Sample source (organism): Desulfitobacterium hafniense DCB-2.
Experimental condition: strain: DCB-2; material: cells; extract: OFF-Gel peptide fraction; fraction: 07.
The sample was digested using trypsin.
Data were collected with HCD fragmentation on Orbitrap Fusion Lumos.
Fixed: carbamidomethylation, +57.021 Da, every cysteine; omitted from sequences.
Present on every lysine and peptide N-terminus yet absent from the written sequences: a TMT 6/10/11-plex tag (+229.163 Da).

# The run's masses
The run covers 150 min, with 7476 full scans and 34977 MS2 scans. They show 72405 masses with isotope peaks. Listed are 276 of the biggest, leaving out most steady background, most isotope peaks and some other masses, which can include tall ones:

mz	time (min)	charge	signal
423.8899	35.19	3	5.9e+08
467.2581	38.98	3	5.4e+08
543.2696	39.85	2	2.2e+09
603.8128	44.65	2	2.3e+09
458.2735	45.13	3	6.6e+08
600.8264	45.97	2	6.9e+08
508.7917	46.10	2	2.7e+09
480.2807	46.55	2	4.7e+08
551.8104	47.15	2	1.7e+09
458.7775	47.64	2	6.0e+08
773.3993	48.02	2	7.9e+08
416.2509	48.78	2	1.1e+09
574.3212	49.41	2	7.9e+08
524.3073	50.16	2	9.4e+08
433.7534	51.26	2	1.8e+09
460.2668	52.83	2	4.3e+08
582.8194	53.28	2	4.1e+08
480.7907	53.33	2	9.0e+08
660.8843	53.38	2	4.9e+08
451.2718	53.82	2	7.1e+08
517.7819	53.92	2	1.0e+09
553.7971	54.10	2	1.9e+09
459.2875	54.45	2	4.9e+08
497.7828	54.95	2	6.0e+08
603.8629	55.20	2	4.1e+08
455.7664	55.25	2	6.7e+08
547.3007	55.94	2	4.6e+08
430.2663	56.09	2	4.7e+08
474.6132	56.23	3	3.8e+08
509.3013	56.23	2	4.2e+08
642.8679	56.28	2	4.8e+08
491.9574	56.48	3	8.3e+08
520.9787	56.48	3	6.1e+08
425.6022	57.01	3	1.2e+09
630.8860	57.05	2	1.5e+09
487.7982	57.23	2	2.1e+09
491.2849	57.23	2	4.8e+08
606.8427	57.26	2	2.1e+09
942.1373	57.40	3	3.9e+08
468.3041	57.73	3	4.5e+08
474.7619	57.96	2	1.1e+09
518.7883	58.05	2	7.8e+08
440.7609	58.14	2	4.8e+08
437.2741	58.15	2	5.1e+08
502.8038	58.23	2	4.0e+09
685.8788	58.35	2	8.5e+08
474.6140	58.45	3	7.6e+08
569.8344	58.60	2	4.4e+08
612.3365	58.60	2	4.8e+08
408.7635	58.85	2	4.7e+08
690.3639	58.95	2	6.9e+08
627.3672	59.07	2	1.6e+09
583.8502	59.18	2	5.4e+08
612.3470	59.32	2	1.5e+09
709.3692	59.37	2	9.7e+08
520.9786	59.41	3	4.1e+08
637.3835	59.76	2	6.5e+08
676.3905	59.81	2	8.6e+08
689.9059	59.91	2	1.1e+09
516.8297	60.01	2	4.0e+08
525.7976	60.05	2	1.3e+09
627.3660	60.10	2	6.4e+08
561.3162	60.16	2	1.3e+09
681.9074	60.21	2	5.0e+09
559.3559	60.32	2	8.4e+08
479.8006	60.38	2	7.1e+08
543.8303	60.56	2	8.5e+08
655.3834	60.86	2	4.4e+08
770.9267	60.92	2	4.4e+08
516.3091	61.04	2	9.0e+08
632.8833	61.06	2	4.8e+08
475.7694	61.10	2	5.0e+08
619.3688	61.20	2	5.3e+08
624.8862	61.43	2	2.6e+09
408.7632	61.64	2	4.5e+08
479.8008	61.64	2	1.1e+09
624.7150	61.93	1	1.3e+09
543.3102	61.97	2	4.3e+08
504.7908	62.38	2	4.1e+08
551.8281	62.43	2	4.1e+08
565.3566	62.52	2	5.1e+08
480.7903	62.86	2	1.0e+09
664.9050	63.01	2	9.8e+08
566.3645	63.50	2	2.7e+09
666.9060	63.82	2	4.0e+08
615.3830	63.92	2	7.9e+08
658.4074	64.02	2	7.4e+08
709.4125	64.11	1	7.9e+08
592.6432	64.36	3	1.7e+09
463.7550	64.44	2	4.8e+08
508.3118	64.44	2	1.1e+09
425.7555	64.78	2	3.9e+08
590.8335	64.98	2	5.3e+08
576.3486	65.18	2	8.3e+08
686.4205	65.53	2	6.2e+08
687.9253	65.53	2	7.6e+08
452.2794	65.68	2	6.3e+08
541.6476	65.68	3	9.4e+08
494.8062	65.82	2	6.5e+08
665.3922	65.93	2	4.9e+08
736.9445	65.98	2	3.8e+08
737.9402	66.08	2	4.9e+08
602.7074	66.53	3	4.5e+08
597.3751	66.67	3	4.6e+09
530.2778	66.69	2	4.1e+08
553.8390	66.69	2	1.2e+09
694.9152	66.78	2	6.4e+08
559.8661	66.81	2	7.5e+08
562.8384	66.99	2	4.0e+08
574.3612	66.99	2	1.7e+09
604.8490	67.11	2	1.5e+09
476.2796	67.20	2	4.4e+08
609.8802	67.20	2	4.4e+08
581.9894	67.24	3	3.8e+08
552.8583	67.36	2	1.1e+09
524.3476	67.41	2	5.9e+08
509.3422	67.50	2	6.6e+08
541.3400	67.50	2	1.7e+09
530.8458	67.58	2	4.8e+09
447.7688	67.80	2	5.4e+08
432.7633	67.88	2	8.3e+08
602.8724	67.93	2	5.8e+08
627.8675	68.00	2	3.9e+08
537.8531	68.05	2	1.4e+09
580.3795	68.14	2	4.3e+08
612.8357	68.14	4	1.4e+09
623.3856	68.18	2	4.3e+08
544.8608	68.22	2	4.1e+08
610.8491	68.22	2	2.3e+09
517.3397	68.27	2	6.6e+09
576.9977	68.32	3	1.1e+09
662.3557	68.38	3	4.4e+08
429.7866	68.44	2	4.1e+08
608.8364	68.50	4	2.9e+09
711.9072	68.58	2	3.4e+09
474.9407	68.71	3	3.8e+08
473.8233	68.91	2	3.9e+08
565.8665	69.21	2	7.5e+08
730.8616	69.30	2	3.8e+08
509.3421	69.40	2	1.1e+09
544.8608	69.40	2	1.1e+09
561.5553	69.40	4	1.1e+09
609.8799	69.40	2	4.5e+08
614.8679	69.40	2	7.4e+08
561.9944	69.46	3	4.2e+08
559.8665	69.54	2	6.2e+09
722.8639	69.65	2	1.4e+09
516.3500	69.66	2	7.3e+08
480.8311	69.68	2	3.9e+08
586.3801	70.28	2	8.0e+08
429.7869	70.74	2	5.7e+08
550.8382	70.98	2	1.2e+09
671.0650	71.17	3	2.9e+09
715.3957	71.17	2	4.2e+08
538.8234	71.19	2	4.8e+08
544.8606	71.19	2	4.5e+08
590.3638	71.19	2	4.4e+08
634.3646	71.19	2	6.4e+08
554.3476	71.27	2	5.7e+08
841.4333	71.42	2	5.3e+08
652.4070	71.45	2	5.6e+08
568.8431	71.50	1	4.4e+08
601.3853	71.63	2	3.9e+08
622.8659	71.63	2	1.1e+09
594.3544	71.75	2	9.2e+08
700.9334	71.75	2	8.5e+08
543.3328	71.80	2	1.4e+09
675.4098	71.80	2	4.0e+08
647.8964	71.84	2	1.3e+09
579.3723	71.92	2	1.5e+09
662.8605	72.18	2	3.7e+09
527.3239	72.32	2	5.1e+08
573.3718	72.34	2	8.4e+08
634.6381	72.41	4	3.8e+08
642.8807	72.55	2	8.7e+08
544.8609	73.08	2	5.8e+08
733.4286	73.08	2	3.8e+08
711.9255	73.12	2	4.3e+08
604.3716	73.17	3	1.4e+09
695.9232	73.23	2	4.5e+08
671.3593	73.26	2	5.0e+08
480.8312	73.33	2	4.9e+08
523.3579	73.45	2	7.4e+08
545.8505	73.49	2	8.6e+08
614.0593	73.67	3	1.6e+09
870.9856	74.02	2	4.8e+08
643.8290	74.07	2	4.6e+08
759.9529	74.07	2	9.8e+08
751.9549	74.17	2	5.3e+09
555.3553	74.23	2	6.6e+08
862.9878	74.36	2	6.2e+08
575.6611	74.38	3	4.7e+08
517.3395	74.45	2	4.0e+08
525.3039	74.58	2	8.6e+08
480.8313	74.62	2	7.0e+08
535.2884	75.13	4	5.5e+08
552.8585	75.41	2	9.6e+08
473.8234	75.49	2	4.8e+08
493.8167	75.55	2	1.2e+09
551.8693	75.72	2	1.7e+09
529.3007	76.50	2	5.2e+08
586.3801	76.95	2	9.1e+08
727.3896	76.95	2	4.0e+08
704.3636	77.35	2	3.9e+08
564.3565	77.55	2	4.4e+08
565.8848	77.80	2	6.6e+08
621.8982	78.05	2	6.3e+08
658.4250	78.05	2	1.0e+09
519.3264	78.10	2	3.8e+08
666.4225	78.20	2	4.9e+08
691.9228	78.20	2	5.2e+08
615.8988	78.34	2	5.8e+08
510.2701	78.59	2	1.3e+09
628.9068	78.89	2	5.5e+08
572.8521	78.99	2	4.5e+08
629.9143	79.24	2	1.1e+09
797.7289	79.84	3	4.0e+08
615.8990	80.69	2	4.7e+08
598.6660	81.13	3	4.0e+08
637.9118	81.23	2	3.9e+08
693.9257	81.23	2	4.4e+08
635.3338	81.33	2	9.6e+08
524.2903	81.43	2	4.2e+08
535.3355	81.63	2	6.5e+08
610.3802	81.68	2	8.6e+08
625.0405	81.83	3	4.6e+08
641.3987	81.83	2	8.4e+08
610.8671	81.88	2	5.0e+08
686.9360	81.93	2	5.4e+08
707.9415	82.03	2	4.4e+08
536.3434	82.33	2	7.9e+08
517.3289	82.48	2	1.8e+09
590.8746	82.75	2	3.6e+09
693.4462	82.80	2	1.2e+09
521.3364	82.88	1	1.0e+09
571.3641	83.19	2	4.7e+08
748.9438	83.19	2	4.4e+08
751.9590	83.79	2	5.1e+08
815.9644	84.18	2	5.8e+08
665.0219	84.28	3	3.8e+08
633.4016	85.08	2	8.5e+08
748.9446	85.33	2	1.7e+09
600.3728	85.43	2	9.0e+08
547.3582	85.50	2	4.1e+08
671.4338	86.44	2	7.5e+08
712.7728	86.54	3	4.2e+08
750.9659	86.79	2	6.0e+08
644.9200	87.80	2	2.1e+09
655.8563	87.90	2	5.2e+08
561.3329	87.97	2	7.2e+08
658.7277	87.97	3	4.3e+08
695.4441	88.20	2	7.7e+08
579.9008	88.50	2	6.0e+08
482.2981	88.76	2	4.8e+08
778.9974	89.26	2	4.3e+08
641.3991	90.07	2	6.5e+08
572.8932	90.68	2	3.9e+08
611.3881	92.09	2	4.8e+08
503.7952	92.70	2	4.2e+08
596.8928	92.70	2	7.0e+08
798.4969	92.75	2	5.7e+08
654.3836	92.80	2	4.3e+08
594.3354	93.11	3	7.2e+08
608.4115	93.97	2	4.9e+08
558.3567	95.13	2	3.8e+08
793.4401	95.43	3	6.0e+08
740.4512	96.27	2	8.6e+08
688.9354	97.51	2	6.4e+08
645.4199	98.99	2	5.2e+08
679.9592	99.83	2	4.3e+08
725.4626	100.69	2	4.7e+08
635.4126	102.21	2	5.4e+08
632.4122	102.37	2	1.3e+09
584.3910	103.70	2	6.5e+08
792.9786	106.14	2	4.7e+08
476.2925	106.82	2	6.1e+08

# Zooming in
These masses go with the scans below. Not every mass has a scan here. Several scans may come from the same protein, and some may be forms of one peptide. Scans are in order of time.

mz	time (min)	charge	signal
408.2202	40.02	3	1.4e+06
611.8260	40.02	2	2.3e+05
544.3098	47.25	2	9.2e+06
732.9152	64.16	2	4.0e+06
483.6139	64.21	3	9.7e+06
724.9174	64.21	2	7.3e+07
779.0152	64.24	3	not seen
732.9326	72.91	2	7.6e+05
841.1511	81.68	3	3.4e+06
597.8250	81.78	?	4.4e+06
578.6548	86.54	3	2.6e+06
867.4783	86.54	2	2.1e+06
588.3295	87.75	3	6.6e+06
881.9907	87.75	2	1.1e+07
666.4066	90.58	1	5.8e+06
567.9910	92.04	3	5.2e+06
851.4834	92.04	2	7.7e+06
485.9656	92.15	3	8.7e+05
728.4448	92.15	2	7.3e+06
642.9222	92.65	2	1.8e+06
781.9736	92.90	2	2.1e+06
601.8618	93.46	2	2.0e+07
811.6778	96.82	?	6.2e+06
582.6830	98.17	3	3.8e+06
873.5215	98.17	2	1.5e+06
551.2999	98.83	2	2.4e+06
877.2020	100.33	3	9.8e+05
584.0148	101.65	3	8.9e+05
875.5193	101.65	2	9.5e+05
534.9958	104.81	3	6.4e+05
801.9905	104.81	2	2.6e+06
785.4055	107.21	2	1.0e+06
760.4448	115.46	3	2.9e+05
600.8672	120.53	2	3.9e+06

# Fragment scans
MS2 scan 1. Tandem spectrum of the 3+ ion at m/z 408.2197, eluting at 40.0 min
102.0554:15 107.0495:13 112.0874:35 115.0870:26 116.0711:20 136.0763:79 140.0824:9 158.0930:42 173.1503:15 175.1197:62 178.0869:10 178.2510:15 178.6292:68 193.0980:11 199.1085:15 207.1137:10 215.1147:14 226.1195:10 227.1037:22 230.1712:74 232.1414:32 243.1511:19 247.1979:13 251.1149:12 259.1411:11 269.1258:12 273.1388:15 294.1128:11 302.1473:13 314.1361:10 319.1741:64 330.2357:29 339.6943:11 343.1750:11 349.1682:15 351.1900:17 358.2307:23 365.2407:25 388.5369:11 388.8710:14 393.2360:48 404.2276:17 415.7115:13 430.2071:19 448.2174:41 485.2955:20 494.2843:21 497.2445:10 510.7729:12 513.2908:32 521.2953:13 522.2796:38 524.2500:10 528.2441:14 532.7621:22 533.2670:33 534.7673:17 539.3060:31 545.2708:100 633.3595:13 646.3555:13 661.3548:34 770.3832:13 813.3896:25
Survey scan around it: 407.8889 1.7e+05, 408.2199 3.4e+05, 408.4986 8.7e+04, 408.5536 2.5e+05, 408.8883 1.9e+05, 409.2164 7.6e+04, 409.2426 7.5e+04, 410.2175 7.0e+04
Fragment assignments:
175.12,y1 +R
232.14,y2 +G
319.17,y3 +S
448.22,y4 +Q(deam)
545.27,y5 +P
273.14,y5(2+)
351.19,y6(2+) +R
415.71,y7(2+) +E
393.24,b1 +Y
522.28,b2 +E
339.69,b3(2+) +R
158.09,y1-17
215.11,y2-17
302.15,y3-17
430.21,y4-18
528.24,y5-17
813.39,y7-17
661.35,b3-17
365.24,a1
494.28,a2
199.11,int(PQ(deam)-28)
227.10,int(PQ(deam))
314.14,int(PQ(deam)S)
102.06,imm E
112.09,imm R-17
136.08,imm Y
230.17,intact tag
Best candidate: YERPQ(deam)SGR
Match confidence: 95%
Next best: none in contention
Protein: Histidine--tRNA ligase (hisS, B8FQR7)

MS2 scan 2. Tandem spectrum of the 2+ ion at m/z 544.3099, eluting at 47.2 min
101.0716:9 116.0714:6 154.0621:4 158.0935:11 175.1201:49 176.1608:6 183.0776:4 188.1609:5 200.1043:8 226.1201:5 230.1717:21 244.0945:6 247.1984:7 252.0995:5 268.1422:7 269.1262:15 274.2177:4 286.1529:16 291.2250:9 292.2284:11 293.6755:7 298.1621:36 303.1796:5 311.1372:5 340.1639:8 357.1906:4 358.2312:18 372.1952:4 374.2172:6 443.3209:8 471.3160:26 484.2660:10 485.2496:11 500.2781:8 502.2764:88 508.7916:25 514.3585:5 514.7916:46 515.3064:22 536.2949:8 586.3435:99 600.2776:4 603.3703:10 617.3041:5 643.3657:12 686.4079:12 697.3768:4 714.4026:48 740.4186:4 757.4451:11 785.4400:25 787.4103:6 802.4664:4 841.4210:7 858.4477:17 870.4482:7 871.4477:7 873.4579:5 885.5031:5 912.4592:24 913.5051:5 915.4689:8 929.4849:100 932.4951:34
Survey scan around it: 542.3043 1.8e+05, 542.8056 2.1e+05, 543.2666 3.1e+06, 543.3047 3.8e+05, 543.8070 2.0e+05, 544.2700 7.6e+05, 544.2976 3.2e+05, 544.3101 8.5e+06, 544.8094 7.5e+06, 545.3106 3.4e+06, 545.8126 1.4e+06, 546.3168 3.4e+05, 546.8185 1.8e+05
Fragment assignments:
175.12,y1 +R
303.18,y2 +Q
374.22,y3 +A
502.28,y4 +Q
617.30,y5 +D
787.41,y7 +LG
471.32,b3 +ALG
586.34,b4 +D
714.40,b5 +Q
785.44,b6 +A
913.51,b7 +Q
158.09,y1-17
286.15,y2-17
357.19,y3-17
484.27,y4-18
485.25,y4-17
600.28,y5-17
697.38,b5-17
443.32,a3
686.41,a5
757.45,a6
885.50,a7
200.10,int(QA)
244.09,int(DQ)
101.07,imm Q
230.17,intact tag
Best candidate: ALGDQAQR
Match confidence: 95%
Next best: none in contention
Protein: Histidine--tRNA ligase (hisS, B8FQR7)

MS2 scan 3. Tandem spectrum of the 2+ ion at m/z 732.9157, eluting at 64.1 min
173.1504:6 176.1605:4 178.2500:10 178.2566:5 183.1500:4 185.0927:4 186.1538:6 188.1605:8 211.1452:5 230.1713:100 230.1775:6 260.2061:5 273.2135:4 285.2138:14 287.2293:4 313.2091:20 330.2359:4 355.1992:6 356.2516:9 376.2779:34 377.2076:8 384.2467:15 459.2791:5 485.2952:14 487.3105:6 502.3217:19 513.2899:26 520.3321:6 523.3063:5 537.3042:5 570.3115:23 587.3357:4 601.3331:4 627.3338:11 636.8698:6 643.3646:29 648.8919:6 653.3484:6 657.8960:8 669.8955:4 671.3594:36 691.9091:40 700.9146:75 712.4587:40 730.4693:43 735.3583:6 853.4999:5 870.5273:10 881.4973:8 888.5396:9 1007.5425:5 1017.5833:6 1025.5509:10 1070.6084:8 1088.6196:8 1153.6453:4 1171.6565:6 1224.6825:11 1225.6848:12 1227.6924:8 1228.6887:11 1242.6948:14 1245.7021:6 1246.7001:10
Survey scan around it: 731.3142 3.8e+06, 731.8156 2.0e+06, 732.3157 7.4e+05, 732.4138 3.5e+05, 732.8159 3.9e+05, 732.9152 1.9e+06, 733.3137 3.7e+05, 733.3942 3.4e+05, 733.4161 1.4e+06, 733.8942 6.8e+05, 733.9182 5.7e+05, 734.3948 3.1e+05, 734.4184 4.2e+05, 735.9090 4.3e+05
Fragment assignments:
376.28,y1 +K
730.47,y4 +P(ox)LQ
888.54,y6 +GT
1017.58,y7 +E
1088.62,y8 +A
377.21,b1 +M(ox)
735.36,b5
487.31,y2-17
712.46,y4-18
870.53,y6-18
1070.61,y8-18
384.25,b2-64
513.29,b3-64
570.31,b4-64
671.36,b5-64
1025.55,b8-64
700.91,precursor-64(2+)
230.17,intact tag
Best candidate: M(ox)AEGTP(ox)LQK
Match confidence: 55%
Next best: other (45%)
Protein: Short-chain dehydrogenase/reductase SDR (Dhaf_3341, B8G2K9), if the peptide is right

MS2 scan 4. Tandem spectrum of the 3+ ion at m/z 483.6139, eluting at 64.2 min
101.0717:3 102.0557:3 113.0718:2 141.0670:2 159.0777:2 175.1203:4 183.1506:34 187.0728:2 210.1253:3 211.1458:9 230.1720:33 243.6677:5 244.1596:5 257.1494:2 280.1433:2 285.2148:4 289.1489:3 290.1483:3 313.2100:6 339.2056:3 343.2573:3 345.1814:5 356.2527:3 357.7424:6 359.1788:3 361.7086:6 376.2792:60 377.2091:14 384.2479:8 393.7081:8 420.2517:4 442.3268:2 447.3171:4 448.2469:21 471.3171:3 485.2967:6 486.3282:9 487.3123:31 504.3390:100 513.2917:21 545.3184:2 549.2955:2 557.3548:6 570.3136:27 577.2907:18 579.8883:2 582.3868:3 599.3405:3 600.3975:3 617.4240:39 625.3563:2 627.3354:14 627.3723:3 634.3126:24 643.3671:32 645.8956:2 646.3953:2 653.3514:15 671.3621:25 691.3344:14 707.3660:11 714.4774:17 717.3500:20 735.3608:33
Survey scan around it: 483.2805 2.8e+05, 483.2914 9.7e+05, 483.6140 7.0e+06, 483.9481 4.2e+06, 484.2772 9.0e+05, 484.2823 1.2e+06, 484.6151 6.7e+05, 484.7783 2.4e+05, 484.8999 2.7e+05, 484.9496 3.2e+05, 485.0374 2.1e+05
Fragment assignments:
376.28,y1 +K
504.34,y2 +Q
617.42,y3 +L
714.48,y4 +P
357.74,y4(2+)
377.21,b1 +M(ox)
448.25,b2 +A
577.29,b3 +E
634.31,b4 +G
735.36,b5 +T
486.33,y2-18
487.31,y2-17
244.16,y2-17(2+)
600.40,y3-17
384.25,b2-64
513.29,b3-64
570.31,b4-64
671.36,b5-64
717.35,b5-18
420.25,a2
549.30,a3
707.37,a5
141.07,int(GT-18)
159.08,int(GT)
183.15,int(PL-28)
187.07,int(EG)
211.15,int(PL)
339.21,int(PLQ)
101.07,imm Q
102.06,imm E
230.17,intact tag
Best candidate: M(ox)AEGTPLQK
Match confidence: 99%
Next best: none in contention
Protein: Short-chain dehydrogenase/reductase SDR (Dhaf_3341, B8G2K9)

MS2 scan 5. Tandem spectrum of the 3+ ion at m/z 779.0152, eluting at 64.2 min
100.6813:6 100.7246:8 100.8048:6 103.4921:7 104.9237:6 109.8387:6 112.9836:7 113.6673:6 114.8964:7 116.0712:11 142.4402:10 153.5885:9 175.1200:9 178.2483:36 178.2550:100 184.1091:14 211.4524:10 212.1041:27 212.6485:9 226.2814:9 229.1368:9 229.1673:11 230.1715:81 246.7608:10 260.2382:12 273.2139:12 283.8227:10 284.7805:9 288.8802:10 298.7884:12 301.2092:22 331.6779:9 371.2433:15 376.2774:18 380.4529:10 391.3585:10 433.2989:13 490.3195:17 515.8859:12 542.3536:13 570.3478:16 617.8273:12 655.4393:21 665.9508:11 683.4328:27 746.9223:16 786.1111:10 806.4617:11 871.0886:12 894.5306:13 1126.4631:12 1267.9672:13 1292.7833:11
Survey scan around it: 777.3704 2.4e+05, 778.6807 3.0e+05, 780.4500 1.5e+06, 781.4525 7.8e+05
Fragment assignments: none made
Best candidate: no reliable match

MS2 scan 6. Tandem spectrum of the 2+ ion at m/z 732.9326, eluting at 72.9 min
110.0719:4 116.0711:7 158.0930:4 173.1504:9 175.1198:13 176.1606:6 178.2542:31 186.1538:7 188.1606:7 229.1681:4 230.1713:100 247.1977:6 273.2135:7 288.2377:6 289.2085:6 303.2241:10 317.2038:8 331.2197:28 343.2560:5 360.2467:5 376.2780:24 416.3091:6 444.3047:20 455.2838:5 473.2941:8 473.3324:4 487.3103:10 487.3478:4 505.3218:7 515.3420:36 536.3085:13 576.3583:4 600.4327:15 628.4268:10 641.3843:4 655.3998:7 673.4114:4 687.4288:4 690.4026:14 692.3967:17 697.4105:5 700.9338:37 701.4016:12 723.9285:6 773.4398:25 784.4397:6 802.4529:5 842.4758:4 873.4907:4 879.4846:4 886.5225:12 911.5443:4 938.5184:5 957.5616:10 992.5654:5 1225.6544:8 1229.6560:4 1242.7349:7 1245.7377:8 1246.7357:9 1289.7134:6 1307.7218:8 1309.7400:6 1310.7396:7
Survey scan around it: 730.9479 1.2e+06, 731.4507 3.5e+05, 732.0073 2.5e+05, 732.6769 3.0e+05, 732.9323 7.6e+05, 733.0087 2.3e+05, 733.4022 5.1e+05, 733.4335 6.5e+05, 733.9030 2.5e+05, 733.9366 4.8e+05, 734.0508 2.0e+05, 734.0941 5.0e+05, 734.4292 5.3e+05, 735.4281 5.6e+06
Fragment assignments:
376.28,y1 +K
505.32,y2 +E
576.36,y3 +A
690.40,y5 +GG
331.22,b1 +T
444.30,b2 +L
515.34,b3 +A
628.43,b4 +I
487.31,y2-18
773.44,y6-64
886.52,y7-64
957.56,y8-64
303.22,a1
416.31,a2
487.35,a3
600.43,a4
700.93,precursor-64(2+)
723.93,precursor-18(2+)
230.17,intact tag
Best candidate: TLAIM(ox)GGAEK
Match confidence: 99%
Next best: none in contention
Protein: Beta-lactamase domain protein (Dhaf_1748, B8FPY0)

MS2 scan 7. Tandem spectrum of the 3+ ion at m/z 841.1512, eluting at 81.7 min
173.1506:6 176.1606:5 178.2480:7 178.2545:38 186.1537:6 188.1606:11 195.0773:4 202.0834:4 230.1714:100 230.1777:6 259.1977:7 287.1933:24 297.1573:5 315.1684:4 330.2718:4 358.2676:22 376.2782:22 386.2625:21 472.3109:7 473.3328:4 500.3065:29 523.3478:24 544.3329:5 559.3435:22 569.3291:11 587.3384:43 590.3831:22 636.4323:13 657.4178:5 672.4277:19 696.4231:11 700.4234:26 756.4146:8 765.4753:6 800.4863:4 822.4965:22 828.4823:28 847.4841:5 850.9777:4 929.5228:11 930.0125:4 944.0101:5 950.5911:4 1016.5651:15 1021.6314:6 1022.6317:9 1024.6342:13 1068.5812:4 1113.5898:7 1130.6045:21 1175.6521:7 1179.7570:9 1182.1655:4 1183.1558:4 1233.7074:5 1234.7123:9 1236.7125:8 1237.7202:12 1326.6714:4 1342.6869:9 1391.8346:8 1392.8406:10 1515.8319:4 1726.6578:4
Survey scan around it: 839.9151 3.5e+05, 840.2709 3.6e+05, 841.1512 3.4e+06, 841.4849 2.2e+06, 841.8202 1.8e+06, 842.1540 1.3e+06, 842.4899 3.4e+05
Fragment assignments:
376.28,y1 +K
523.35,y2 +F
636.43,y3 +I
765.48,y4 +E
822.50,y5 +G
1179.76,y6 +K
590.38,y6(2+)
1391.83,y8 +PD
696.42,y8(2+)
847.48,y11(2+) +TSN
287.19,b1 +G
386.26,b2 +V
500.31,b3 +N
587.34,b4 +S
700.42,b5 +L
828.48,b6 +Q
929.52,b7 +T
1016.57,b8 +S
1130.60,b9 +N
1342.69,b11 +PD
569.33,b4-18
1113.59,b9-17
259.20,a1
358.27,a2
472.31,a3
559.34,a4
672.43,a5
800.49,a6
202.08,int(NS)
297.16,int(NSL-18)
315.17,int(NSL)
544.33,int(KGE)
657.42,int(KGEI)
756.41,int(PDKGE)
230.17,intact tag
1392.84,y8+i
Best candidate: GVNSLQTSNPDKGEIFK
Match confidence: 99%
Next best: none in contention
Protein: Phage-like element pbsx protein XkdK (Dhaf_4803, B8FZ46)

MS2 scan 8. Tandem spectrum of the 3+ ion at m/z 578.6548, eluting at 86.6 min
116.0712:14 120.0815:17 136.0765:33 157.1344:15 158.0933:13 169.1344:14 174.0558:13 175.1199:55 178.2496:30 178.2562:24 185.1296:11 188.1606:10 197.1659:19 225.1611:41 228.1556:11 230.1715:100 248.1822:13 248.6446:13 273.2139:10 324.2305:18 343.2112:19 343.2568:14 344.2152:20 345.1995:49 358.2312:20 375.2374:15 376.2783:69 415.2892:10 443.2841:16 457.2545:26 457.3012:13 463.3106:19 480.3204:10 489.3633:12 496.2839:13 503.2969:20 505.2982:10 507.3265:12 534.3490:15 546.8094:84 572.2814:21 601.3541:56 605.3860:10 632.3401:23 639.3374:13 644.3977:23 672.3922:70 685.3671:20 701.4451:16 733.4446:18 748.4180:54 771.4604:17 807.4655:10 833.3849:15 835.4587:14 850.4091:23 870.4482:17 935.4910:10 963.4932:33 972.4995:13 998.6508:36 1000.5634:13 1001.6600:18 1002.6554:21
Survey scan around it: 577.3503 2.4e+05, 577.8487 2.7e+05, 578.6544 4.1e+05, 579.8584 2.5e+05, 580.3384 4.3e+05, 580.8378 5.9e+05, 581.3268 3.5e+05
Fragment assignments:
175.12,y1 +R
375.24,y3 +SI
503.30,y4 +Q
632.34,y5 +E
850.41,y6 +W(diox)
963.49,y7 +L
639.34,y11(2+)
358.23,b1 +Q
457.30,b2 +V
601.35,b4 +SG
672.39,b5 +A
771.46,b6 +V
158.09,y1-17
833.38,y6-17
644.40,a5
230.17,intact tag
Best candidate: QVSGAVLW(diox)EQSIR
Match confidence: 90%
Next best: none in contention
Protein: Malonyl CoA-acyl carrier protein transacylase (Dhaf_3818, B8FRS4)

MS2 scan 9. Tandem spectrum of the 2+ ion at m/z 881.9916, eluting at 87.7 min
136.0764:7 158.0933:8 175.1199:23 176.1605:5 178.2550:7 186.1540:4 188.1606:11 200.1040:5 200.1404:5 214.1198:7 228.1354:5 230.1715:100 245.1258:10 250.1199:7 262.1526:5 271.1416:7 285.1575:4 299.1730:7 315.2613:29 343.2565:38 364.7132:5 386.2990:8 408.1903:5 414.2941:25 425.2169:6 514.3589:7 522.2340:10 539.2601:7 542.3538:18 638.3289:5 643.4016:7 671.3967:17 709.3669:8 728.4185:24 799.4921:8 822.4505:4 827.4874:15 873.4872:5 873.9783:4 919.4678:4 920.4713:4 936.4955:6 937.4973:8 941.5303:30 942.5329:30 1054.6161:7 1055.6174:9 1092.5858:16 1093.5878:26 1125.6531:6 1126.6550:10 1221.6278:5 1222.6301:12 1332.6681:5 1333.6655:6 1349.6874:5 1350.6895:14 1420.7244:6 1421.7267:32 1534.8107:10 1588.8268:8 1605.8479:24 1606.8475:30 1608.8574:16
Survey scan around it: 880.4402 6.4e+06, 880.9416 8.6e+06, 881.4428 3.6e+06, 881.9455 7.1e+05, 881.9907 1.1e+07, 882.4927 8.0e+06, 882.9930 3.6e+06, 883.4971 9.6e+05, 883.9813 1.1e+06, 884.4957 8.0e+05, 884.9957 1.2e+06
Fragment assignments:
175.12,y1 +R
262.15,y2 +S
425.22,y3 +Y
539.26,y4 +N
638.33,y5 +V
709.37,y6 +A
822.45,y7 +I
936.50,y8 +N
1092.59,y10 +GV
1221.63,y11 +E
1349.69,y12 +Q
1420.72,y13 +A
343.26,b1 +L
414.29,b2 +A
542.35,b3 +Q
671.40,b4 +E
728.42,b5 +G
827.49,b6 +V
941.53,b7 +N
1054.62,b8 +I
1125.65,b9 +A
158.09,y1-17
245.13,y2-17
408.19,y3-17
522.23,y4-17
919.47,y8-17
1332.67,y12-17
315.26,a1
386.30,a2
514.36,a3
643.40,a4
799.49,a6
200.10,int(AQ)
200.14,int(NI-28)
214.12,int(VN)
228.14,int(NI)
271.14,int(GVN)
285.16,int(AVN)
299.17,int(NIA)
136.08,imm Y
230.17,intact tag
920.47,y8-17+i
942.53,b7+i
1055.62,b8+i
1333.67,y12-17+i
Best candidate: LAQEGVNIAVNYSR
Match confidence: 99%
Next best: none in contention
Protein: Short-chain dehydrogenase/reductase SDR (Dhaf_3341, B8G2K9)

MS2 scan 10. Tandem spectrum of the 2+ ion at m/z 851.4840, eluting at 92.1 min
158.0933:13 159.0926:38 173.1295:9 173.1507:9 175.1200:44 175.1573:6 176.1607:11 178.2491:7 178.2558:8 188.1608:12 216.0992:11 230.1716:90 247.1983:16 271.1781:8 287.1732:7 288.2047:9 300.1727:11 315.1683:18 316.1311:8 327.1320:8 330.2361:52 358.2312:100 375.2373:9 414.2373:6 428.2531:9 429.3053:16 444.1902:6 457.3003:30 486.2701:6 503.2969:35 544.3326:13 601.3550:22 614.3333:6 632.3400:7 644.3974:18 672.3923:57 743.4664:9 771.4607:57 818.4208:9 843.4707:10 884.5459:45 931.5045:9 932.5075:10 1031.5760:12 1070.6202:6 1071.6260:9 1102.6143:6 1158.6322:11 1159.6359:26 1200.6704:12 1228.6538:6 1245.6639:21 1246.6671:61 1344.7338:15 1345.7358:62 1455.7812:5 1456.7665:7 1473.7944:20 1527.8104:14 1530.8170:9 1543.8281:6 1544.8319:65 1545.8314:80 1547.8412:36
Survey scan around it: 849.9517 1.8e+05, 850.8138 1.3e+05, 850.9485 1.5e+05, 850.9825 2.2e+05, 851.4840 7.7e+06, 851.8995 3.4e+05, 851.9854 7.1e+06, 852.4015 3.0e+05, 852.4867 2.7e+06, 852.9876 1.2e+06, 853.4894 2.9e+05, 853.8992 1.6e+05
Relative to scan 8, this peptide measures about 31.99 Da lighter. Shared peaks include scan 8's b2, b4, b5, b6, y1, y3, y4 and y5. Shifted by that mass: that scan's y6 to 818.42, y7 to 931.50.
Fragment assignments:
175.12,y1 +R
288.20,y2 +I
375.24,y3 +S
503.30,y4 +Q
632.34,y5 +E
818.42,y6 +W
931.50,y7 +L
1158.63,y10 +GAV
1245.66,y11 +S
1344.73,y12 +V
358.23,b1 +Q
457.30,b2 +V
544.33,b3 +S
601.36,b4 +G
672.39,b5 +A
771.46,b6 +V
884.55,b7 +L
1070.62,b8 +W
158.09,y1-17
271.18,y2-17
486.27,y4-17
614.33,y5-18
330.24,a1
429.31,a2
644.40,a5
743.47,a6
216.10,int(QS)
300.17,int(LW)
315.17,int(VSGA)
316.13,int(WE)
444.19,int(WEQ)
159.09,imm W
230.17,intact tag
932.51,y7+i
Best candidate: QVSGAVLWEQSIR
Match confidence: 99%
Next best: none in contention
Protein: Malonyl CoA-acyl carrier protein transacylase (Dhaf_3818, B8FRS4)

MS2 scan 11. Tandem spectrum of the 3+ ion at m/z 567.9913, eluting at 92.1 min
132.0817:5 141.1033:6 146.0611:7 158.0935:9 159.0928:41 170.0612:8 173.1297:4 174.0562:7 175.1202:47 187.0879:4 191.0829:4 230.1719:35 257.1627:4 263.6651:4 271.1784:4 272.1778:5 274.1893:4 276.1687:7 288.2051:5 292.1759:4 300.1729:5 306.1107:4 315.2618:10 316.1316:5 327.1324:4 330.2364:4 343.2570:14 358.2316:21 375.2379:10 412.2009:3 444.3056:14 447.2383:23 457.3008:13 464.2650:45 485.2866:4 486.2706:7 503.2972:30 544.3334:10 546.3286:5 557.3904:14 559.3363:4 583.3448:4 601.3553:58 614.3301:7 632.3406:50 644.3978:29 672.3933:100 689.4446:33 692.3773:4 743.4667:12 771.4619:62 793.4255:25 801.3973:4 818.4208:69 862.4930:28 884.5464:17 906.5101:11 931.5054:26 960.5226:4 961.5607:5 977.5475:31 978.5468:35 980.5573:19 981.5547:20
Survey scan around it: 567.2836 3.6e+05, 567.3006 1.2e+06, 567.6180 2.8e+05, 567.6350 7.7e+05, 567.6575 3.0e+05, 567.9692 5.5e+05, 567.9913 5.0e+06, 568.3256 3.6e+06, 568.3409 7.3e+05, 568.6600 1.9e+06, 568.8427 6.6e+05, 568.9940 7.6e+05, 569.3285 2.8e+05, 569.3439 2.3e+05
Same neutral mass as scan 10, at another charge and at about the same time. The peaks in common include scan 10's b7, y1, y2, y3, y4, y5, y6 and y7.
Fragment assignments:
175.12,y1 +R
288.21,y2 +I
375.24,y3 +S
503.30,y4 +Q
632.34,y5 +E
818.42,y6 +W
931.51,y7 +L
358.23,b1 +Q
457.30,b2 +V
544.33,b3 +S
601.36,b4 +G
672.39,b5 +A
771.46,b6 +V
884.55,b7 +L
158.09,y1-17
271.18,y2-17
485.29,y4-18
486.27,y4-17
614.33,y5-18
801.40,y6-17
583.34,b4-18
330.24,a1
644.40,a5
743.47,a6
272.18,int(LW-28)
300.17,int(LW)
316.13,int(WE)
159.09,imm W
230.17,intact tag
Best candidate: QVSGAVLWEQSIR
Match confidence: 99%
Next best: none in contention
Protein: Malonyl CoA-acyl carrier protein transacylase (Dhaf_3818, B8FRS4)

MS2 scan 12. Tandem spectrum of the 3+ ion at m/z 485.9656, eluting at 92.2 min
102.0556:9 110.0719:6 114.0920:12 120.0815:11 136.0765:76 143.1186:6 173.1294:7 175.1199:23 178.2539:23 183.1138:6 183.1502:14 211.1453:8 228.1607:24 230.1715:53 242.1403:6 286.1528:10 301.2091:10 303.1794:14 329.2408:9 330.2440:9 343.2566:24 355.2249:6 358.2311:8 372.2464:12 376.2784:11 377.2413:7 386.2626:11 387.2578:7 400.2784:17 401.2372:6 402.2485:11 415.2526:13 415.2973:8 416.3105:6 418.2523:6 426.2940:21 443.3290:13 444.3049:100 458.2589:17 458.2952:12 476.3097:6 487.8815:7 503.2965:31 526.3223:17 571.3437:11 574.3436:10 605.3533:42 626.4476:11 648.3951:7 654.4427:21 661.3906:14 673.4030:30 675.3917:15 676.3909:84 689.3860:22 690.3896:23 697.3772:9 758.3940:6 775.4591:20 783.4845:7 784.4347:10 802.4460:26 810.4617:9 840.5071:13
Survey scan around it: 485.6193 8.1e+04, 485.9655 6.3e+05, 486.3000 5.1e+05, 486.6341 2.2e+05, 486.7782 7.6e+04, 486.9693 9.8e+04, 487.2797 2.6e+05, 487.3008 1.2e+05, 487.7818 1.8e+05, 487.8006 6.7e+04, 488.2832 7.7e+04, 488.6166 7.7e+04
Fragment assignments:
175.12,y1 +R
303.18,y2 +Q
402.25,y3 +V
503.30,y4 +T
673.40,y6 +GL
802.45,y7 +E
343.26,b1 +L
444.30,b2 +T
654.44,b4 +PI
783.48,b5 +E
840.51,b6 +G
286.15,y2-17
784.43,y7-18
426.29,b2-18
416.31,a2
626.45,a4
102.06,imm E
230.17,intact tag
Best candidate: LTPIEGLTVQR
Match confidence: 99%
Next best: none in contention
Protein: PDZ domain-containing protein (Dhaf_3382, B8G2Q0)

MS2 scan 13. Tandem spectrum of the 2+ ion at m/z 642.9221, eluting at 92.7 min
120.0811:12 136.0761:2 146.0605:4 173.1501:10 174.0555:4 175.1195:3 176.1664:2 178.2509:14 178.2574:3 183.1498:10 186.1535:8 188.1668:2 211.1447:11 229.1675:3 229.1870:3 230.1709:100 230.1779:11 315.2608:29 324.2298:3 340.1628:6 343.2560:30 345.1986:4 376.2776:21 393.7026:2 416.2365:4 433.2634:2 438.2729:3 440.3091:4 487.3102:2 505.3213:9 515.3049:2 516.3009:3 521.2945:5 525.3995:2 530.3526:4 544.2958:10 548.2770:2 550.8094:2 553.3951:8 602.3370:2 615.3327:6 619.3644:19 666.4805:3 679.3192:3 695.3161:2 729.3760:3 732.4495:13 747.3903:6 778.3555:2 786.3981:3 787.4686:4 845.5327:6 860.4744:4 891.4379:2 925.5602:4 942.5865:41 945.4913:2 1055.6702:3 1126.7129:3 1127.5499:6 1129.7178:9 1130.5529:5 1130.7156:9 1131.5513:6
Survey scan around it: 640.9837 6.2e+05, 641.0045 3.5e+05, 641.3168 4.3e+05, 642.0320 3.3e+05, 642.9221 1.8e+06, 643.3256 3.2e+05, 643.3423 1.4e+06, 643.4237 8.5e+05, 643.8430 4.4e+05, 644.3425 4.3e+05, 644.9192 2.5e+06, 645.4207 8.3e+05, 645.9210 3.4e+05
Fragment assignments:
376.28,y1 +K
505.32,y2 +E
619.36,y3 +N
732.45,y4 +I
845.53,y5 +L
942.59,y6 +P
343.26,b1 +L
440.31,b2 +P
553.40,b3 +L
666.48,b4 +I
487.31,y2-18
602.34,y3-17
925.56,y6-17
315.26,a1
525.40,a3
324.23,int(PLI)
438.27,int(PLIN)
230.17,intact tag
Best candidate: LPLINEK
Match confidence: 99%
Next best: none in contention
Protein: Sporulation transcriptional regulator SpoIIID (Dhaf_4764, B8FZ07)

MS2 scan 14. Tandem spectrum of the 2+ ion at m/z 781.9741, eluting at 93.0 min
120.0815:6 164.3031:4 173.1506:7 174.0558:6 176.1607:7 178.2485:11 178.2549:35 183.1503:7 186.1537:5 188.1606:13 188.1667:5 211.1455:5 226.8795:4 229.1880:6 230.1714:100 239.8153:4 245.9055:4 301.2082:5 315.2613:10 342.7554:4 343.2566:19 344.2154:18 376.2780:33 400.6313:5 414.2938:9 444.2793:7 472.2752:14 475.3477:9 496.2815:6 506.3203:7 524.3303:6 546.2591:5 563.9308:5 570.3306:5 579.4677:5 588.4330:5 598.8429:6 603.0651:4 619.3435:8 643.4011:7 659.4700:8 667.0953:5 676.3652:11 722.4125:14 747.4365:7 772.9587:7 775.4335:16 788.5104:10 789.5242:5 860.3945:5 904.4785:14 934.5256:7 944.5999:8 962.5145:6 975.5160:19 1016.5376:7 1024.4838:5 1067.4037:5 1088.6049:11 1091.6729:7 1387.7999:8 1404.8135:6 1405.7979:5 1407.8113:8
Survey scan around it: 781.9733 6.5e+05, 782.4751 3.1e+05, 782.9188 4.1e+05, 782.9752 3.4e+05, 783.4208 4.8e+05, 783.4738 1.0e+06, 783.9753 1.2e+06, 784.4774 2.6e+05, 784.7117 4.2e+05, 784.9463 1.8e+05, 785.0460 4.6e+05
Fragment assignments:
376.28,y1 +K
475.35,y2 +V
588.43,y3 +L
659.47,y4 +A
788.51,y5 +E
944.60,y7 +GV
1091.67,y8 +F
344.22,b1 +N
472.28,b2 +Q
619.34,b3 +F
676.37,b4 +G
775.43,b5 +V
904.48,b6 +E
975.52,b7 +A
1088.60,b8 +L
444.28,a2
747.44,a5
120.08,imm F
230.17,intact tag
Best candidate: NQFGVEALVK
Match confidence: 99%
Next best: none in contention
Protein: ABC transporter related (Dhaf_2276, B8FSU6)

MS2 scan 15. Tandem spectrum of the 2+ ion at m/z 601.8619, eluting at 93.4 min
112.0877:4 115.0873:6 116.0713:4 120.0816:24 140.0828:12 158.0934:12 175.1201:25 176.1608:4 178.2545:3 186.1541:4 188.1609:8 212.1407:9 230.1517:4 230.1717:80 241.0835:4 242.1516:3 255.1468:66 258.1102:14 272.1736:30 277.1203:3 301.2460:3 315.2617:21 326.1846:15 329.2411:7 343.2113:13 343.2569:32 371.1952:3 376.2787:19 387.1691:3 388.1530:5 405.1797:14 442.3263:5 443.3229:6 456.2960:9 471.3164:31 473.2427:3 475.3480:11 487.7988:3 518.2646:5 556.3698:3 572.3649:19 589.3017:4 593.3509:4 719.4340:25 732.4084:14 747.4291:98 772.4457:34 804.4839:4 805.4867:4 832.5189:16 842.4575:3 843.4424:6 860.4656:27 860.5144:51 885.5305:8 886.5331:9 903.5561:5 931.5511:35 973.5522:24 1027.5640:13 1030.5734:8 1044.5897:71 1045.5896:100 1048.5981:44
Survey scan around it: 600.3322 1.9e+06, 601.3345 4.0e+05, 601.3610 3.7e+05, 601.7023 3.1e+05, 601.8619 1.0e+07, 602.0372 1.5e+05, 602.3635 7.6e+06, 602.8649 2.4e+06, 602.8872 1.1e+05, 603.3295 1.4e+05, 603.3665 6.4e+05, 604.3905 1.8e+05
Fragment assignments:
175.12,y1 +R
272.17,y2 +P
343.21,y3 +A
456.30,y4 +L
732.41,y6 +EF
860.47,y7 +Q
343.26,b1 +L
471.32,b2 +Q
747.43,b4 +EF
860.51,b5 +L
931.55,b6 +A
158.09,y1-17
255.15,y2-17
326.18,y3-17
842.46,y7-18
843.44,y7-17
315.26,a1
443.32,a2
572.36,a3
719.43,a4
832.52,a5
903.56,a6
593.35,precursor-17(2+)
258.11,int(QE)
277.12,int(EF)
387.17,int(QEF-18)
405.18,int(QEF)
518.26,int(QEFL)
112.09,imm R-17
120.08,imm F
230.17,intact tag
Best candidate: LQEFLAPR
Match confidence: 99%
Next best: none in contention
Protein: Histidine--tRNA ligase (hisS, B8FQR7)

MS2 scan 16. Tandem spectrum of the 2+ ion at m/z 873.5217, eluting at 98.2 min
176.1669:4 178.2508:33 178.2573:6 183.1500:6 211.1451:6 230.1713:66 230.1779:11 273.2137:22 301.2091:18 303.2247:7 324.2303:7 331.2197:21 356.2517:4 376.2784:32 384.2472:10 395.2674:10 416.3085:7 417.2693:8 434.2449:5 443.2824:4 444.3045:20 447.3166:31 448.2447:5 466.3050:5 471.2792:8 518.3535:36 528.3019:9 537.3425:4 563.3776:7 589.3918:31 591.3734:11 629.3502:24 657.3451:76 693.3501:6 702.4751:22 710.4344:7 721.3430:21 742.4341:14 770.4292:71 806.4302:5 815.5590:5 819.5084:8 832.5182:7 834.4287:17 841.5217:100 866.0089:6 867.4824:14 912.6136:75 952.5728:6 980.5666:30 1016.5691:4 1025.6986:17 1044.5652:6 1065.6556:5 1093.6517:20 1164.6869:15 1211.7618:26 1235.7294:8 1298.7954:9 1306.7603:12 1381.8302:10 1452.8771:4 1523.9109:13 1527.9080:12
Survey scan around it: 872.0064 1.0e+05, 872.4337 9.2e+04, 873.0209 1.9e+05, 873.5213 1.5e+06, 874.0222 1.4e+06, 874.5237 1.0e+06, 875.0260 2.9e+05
Fragment assignments:
376.28,y1 +K
447.32,y2 +A
518.35,y3 +A
589.39,y4 +A
702.48,y5 +L
815.56,y6 +L
912.61,y7 +P
1025.70,y8 +L
1211.76,y10 +GE
1298.80,y11 +S
301.21,b1 +A
448.24,b2 +M(ox)
721.34,b5 +SGE
834.43,b6 +L
1044.57,b8 +PL
1381.83,y12-64
384.25,b2-64
471.28,b3-64
528.30,b4-64
657.35,b5-64
770.43,b6-64
867.48,b7-64
980.57,b8-64
1093.65,b9-64
1164.69,b10-64
1235.73,b11-64
1306.76,b12-64
273.21,a1
693.35,a5
806.43,a6
1016.57,a8
841.52,precursor-64(2+)
324.23,int(LPL)
395.27,int(PLLA)
466.31,int(PLLAA)
537.34,int(PLLAAA)
230.17,intact tag
Best candidate: AM(ox)SGELPLLAAAK
Match confidence: 99%
Next best: none in contention
Protein: Acyl-CoA dehydrogenase domain protein (Dhaf_4530, B8FWN3)

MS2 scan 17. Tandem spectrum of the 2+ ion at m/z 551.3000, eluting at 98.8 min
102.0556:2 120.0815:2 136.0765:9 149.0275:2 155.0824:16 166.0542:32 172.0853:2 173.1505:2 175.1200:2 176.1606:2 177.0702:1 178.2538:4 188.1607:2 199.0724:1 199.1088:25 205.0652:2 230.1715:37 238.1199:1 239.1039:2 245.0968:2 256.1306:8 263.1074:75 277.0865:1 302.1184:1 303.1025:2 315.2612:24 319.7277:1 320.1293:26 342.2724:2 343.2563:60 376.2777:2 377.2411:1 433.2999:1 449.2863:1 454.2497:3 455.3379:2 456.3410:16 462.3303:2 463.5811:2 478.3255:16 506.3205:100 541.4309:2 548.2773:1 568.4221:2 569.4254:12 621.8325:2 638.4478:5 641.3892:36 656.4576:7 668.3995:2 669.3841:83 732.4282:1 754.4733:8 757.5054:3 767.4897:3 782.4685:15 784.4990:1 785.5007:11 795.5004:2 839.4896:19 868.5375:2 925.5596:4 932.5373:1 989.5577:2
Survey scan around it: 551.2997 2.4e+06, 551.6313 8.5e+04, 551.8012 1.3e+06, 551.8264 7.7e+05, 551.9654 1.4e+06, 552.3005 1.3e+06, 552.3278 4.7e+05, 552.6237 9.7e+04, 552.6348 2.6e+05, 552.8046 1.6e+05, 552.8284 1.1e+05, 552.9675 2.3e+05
Fragment assignments:
166.05,y1 +M(ox)
263.11,y2 +P
320.13,y3 +G
343.26,b1 +L
506.32,b2 +Y
669.38,b3 +Y
782.47,b4 +I
839.49,b5 +G
102.06,y1-64
199.11,y2-64
245.10,y2-18
256.13,y3-64
302.12,y3-18
315.26,a1
478.33,a2
641.39,a3
754.47,a4
155.08,int(GP)
136.08,imm Y
230.17,intact tag
Best candidate: LYYIGPM(ox)
Match confidence: 99%
Next best: none in contention
Protein: Histidine--tRNA ligase (hisS, B8FQR7)

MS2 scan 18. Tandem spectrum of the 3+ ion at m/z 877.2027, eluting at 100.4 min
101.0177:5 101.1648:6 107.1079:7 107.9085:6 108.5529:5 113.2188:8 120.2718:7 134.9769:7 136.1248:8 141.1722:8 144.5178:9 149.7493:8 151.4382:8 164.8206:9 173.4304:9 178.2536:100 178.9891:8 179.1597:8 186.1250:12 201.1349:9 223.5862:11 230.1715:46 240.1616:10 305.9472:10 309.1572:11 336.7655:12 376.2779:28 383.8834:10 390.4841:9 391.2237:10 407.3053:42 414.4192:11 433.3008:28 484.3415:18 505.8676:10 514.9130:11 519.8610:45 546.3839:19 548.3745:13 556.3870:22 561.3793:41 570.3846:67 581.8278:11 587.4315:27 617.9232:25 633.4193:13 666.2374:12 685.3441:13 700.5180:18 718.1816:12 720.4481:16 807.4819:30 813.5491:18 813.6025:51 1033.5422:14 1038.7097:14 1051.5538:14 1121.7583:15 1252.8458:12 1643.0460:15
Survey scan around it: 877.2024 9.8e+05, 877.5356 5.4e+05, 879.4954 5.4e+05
Fragment assignments:
376.28,y1 +K
433.30,y2 +G
546.38,y3 +L
633.42,y4 +S
720.45,y5 +S
807.48,y6 +S
1051.55,y8 +ED
587.43,b1 +K
700.52,b2 +I
813.60,b3 +L
407.31,b3(2+)
484.34,b5(2+) +PG
1038.71,b6 +A
519.86,b6(2+)
570.38,b7(2+) +T
1252.85,b8 +L
1033.54,y8-18
1121.76,b7-18
561.38,b7-18(2+)
617.92,b8-18(2+)
230.17,intact tag
Best candidate: KILPGATLINVEDSSSLGK
Match confidence: 99%
Next best: none in contention
Protein: Malonyl CoA-acyl carrier protein transacylase (Dhaf_3818, B8FRS4)

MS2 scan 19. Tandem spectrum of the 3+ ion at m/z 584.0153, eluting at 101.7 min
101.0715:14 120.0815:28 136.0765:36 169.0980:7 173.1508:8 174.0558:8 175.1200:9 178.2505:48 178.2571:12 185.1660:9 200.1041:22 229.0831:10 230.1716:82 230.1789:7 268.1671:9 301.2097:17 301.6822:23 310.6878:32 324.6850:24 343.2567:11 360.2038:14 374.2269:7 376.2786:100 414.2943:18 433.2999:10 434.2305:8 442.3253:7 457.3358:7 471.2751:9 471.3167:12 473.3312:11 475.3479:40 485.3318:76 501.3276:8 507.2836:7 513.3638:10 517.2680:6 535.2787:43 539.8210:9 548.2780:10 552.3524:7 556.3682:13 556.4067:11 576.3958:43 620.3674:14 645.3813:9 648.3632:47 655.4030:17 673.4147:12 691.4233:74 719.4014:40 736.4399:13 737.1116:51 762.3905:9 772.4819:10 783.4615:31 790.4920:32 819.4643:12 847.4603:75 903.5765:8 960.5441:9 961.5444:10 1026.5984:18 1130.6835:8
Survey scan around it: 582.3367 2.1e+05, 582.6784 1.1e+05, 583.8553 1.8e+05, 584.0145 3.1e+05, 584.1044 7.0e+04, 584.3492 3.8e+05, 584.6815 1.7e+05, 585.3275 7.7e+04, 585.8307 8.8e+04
Fragment assignments:
376.28,y1 +K
475.35,y2 +V
576.40,y3 +T
691.42,y4 +D
790.49,y5 +V
903.58,y6 +L
434.23,b2 +GM(ox)
535.28,b3 +T
648.36,b4 +I
719.40,b5 +A
847.46,b6 +Q
960.54,b7 +L
457.34,y2-18
673.41,y4-18
772.48,y5-18
517.27,b3-18
655.40,b5-64
783.46,b6-64
507.28,a3
620.37,a4
819.46,a6
101.07,imm Q
230.17,intact tag
961.54,b7+i
Best candidate: GM(ox)TIAQLVDTVK
Match confidence: 99%
Next best: none in contention
Protein: Beta-lactamase domain protein (Dhaf_1748, B8FPY0)

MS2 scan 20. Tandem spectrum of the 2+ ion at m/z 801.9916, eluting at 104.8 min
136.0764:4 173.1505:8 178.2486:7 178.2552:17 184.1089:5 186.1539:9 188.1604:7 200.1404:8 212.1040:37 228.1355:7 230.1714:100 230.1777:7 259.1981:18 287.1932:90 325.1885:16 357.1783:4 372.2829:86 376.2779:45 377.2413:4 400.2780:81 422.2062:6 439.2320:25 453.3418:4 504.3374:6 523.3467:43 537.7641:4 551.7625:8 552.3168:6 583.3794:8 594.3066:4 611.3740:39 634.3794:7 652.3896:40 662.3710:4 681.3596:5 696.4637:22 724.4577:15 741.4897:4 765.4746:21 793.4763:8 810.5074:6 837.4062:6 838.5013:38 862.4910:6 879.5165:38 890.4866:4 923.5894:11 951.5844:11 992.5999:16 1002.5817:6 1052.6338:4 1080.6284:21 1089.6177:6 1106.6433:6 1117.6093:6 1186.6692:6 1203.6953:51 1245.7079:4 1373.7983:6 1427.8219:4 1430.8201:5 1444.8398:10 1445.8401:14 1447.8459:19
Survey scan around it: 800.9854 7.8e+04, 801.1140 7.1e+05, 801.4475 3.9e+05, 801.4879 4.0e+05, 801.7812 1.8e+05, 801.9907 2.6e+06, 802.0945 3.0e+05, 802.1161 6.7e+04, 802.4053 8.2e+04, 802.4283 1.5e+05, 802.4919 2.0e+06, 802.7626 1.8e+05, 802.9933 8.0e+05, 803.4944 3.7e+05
Fragment assignments:
376.28,y1 +K
523.35,y2 +F
652.39,y3 +E
765.47,y4 +I
879.52,y5 +N
992.60,y6 +I
1106.64,y7 +N
1203.70,y8 +P
287.19,b1 +G
400.28,b2 +L
611.37,b4 +PN
724.46,b5 +I
838.50,b6 +N
951.58,b7 +I
1080.63,b8 +E
634.38,y3-18
862.49,y5-17
1089.62,y7-17
1186.67,y8-17
259.20,a1
372.28,a2
583.38,a4
696.46,a5
810.51,a6
923.59,a7
1052.63,a8
793.48,precursor-17(2+)
184.11,int(PN-28)
200.14,int(NI-28)
212.10,int(PN)
228.14,int(NI)
325.19,int(LPN)
357.18,int(NIE)
439.23,int(PNIN)
552.32,int(PNINI)
681.36,int(PNINIE)
230.17,intact tag
Best candidate: GLPNINIEFK
Match confidence: 99%
Next best: none in contention
Protein: Phage-like element pbsx protein XkdK (Dhaf_4803, B8FZ46)

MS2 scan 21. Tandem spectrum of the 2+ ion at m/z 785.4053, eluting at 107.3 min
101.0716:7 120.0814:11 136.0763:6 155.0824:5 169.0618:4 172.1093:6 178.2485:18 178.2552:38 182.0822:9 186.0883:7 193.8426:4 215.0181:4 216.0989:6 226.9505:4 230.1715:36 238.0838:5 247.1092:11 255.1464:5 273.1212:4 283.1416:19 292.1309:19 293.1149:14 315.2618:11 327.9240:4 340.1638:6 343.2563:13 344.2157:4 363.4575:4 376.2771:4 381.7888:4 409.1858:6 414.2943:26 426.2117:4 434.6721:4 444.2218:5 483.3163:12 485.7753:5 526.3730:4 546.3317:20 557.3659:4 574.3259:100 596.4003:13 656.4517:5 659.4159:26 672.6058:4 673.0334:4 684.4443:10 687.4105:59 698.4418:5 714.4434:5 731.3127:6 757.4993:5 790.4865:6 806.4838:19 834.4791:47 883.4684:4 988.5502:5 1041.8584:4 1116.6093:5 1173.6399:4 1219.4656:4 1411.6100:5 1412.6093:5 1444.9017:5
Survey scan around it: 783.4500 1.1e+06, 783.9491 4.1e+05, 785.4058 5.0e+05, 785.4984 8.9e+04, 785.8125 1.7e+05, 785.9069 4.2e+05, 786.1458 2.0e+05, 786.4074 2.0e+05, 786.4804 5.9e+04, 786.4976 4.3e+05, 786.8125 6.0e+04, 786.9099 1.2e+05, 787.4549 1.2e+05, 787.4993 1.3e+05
Fragment assignments:
182.08,y1 +Y
343.26,b1 +I
414.29,b2 +A
574.33,b3 +C
687.41,b4 +I
834.48,b5 +F
988.55,b7 +PG
1116.61,b8 +Q
1173.64,b9 +G
292.13,y2-18
293.11,y2-17
315.26,a1
546.33,a3
659.42,a4
806.48,a5
155.08,int(PG)
186.09,int(GQ)
216.10,int(SQ)
273.12,int(QGS)
283.14,int(PGQ)
340.16,int(PGQG)
101.07,imm Q
120.08,imm F
136.08,imm Y
230.17,intact tag
Best candidate: IACIFPGQGSQY
Match confidence: 99%
Next best: none in contention
Protein: Malonyl CoA-acyl carrier protein transacylase (Dhaf_3818, B8FRS4)

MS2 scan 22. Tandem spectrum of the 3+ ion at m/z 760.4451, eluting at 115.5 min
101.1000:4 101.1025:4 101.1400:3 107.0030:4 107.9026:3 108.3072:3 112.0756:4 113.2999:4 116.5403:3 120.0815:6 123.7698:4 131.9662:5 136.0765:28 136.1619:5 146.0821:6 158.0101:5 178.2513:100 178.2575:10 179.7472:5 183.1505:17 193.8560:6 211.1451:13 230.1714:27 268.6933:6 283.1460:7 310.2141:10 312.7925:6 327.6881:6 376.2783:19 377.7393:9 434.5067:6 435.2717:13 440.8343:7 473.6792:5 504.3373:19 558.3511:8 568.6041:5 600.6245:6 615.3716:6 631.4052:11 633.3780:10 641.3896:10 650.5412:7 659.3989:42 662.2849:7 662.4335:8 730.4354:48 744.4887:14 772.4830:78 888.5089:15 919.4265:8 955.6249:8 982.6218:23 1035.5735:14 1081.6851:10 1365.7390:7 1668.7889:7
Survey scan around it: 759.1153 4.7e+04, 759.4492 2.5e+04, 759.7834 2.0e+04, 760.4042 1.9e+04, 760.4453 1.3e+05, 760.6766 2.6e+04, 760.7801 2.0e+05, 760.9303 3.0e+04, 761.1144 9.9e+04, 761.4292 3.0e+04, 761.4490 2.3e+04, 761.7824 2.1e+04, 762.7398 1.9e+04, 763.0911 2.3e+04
Fragment assignments:
376.28,y1 +K
504.34,y2 +Q
633.38,y3 +E
730.44,y4 +P
888.51,y6 +GT
1035.57,y7 +F
558.35,b4
659.40,b5 +T
772.48,b6 +L
982.62,b8 +PI
1081.69,b9 +V
615.37,y3-18
641.39,b5-18
631.41,a5
744.49,a6
183.15,int(LP-28)
211.15,int(LP)
310.21,int(PIV)
120.08,imm F
136.08,imm Y
230.17,intact tag
Best candidate: TGIGTLPIVYFGTPEQK
Match confidence: 99%
Next best: none in contention
Protein: Acyl-CoA dehydrogenase domain protein (Dhaf_4530, B8FWN3)

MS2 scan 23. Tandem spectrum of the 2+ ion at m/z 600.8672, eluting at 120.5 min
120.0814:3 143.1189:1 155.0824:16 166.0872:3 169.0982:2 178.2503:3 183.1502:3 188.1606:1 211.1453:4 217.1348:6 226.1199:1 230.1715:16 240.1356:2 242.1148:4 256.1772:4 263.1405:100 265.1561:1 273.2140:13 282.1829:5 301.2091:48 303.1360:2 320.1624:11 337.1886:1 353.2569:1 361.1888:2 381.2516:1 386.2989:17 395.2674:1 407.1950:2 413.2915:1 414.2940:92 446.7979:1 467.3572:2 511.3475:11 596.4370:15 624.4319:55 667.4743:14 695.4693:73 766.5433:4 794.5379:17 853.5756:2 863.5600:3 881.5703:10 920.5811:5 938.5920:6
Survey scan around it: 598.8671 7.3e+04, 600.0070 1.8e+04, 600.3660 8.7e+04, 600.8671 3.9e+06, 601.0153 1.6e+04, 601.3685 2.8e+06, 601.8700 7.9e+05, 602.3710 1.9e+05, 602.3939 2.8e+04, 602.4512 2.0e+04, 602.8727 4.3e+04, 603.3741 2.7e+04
Fragment assignments:
166.09,y1 +F
263.14,y2 +P
320.16,y3 +G
407.20,y4 +S
301.21,b1 +A
414.29,b2 +L
511.35,b3 +P
624.43,b4 +L
695.47,b5 +A
794.54,b6 +V
881.57,b7 +S
938.59,b8 +G
863.56,b7-18
920.58,b8-18
273.21,a1
386.30,a2
596.44,a4
667.47,a5
766.54,a6
853.58,a7
155.08,int(GP)
183.15,int(LP-28)
211.15,int(LP)
242.11,int(SGP)
282.18,int(PLA)
381.25,int(PLAV)
395.27,int(LPLA)
120.08,imm F
230.17,intact tag
Best candidate: ALPLAVSGPF
Match confidence: 99%
Next best: none in contention
Protein: Malonyl CoA-acyl carrier protein transacylase (Dhaf_3818, B8FRS4)

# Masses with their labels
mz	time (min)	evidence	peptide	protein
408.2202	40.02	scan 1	YERPQ(deam)SGR	hisS
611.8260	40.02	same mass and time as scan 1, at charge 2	YERPQ(deam)SGR	hisS
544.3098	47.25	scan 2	ALGDQAQR	hisS
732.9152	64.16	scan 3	M(ox)AEGTP(ox)LQK (uncertain)	Short-chain dehydrogenase/reductase SDR (B8G2K9), if the peptide is right
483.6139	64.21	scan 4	M(ox)AEGTPLQK	Short-chain dehydrogenase/reductase SDR (B8G2K9)
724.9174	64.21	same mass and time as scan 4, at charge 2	M(ox)AEGTPLQK	Short-chain dehydrogenase/reductase SDR (B8G2K9)
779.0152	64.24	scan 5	unassigned	-
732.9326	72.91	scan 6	TLAIM(ox)GGAEK	Beta-lactamase domain protein (B8FPY0)
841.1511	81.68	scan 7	GVNSLQTSNPDKGEIFK	Phage-like element pbsx protein XkdK (B8FZ46)
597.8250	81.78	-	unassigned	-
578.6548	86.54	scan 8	QVSGAVLW(diox)EQSIR	Malonyl CoA-acyl carrier protein transacylase (B8FRS4)
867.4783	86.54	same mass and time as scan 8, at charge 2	QVSGAVLW(diox)EQSIR	Malonyl CoA-acyl carrier protein transacylase (B8FRS4)
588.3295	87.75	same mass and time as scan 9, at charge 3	LAQEGVNIAVNYSR	Short-chain dehydrogenase/reductase SDR (B8G2K9)
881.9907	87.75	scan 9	LAQEGVNIAVNYSR	Short-chain dehydrogenase/reductase SDR (B8G2K9)
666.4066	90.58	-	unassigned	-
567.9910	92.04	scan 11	QVSGAVLWEQSIR	Malonyl CoA-acyl carrier protein transacylase (B8FRS4)
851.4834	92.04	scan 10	QVSGAVLWEQSIR	Malonyl CoA-acyl carrier protein transacylase (B8FRS4)
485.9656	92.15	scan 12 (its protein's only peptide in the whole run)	LTPIEGLTVQR	PDZ domain-containing protein (B8G2Q0) (rests on one peptide)
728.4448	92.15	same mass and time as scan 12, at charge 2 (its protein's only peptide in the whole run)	LTPIEGLTVQR	PDZ domain-containing protein (B8G2Q0) (rests on one peptide)
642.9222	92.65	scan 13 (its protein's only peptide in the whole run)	LPLINEK	Sporulation transcriptional regulator SpoIIID (B8FZ07) (rests on one peptide)
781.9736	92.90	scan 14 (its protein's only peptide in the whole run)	NQFGVEALVK	ABC transporter related (B8FSU6) (rests on one peptide)
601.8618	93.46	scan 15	LQEFLAPR	hisS
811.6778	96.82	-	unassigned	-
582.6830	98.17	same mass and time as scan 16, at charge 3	AM(ox)SGELPLLAAAK	Acyl-CoA dehydrogenase domain protein (B8FWN3)
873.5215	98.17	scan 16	AM(ox)SGELPLLAAAK	Acyl-CoA dehydrogenase domain protein (B8FWN3)
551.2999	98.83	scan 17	LYYIGPM(ox)	hisS
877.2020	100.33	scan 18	KILPGATLINVEDSSSLGK	Malonyl CoA-acyl carrier protein transacylase (B8FRS4)
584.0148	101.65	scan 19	GM(ox)TIAQLVDTVK	Beta-lactamase domain protein (B8FPY0)
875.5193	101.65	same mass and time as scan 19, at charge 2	GM(ox)TIAQLVDTVK	Beta-lactamase domain protein (B8FPY0)
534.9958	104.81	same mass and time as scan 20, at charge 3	GLPNINIEFK	Phage-like element pbsx protein XkdK (B8FZ46)
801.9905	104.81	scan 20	GLPNINIEFK	Phage-like element pbsx protein XkdK (B8FZ46)
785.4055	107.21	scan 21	IACIFPGQGSQY	Malonyl CoA-acyl carrier protein transacylase (B8FRS4)
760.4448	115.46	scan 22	TGIGTLPIVYFGTPEQK	Acyl-CoA dehydrogenase domain protein (B8FWN3)
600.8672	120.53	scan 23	ALPLAVSGPF	Malonyl CoA-acyl carrier protein transacylase (B8FRS4)

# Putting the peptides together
- Scans 1, 2, 15 and 17: 4 peptides of Histidine--tRNA ligase (hisS, B8FQR7). These scans cover residues 104-110, 113-120, 179-186 and 333-340 of its 424 residues.
- Scans 4 and 9: 2 peptides of Short-chain dehydrogenase/reductase SDR (Dhaf_3341, B8G2K9). These scans cover residues 24-37 and 203-211 of its 245 residues. Scan 3 may belong here too.
- Scans 6 and 19: 2 peptides of Beta-lactamase domain protein (Dhaf_1748, B8FPY0). These scans cover residues 282-293 and 345-354 of its 441 residues.
- Scans 7 and 20: 2 peptides of Phage-like element pbsx protein XkdK (Dhaf_4803, B8FZ46). These scans cover residues 2-11 and 223-239 of its 356 residues.
- Scans 8, 10, 11, 18, 21 and 23: 4 peptides of Malonyl CoA-acyl carrier protein transacylase (Dhaf_3818, B8FRS4). These scans cover residues 4-15, 191-200, 250-262 and 287-305 of its 313 residues.
- Scans 16 and 22: 2 peptides of Acyl-CoA dehydrogenase domain protein (Dhaf_4530, B8FWN3). These scans cover residues 114-130 and 419-431 of its 591 residues.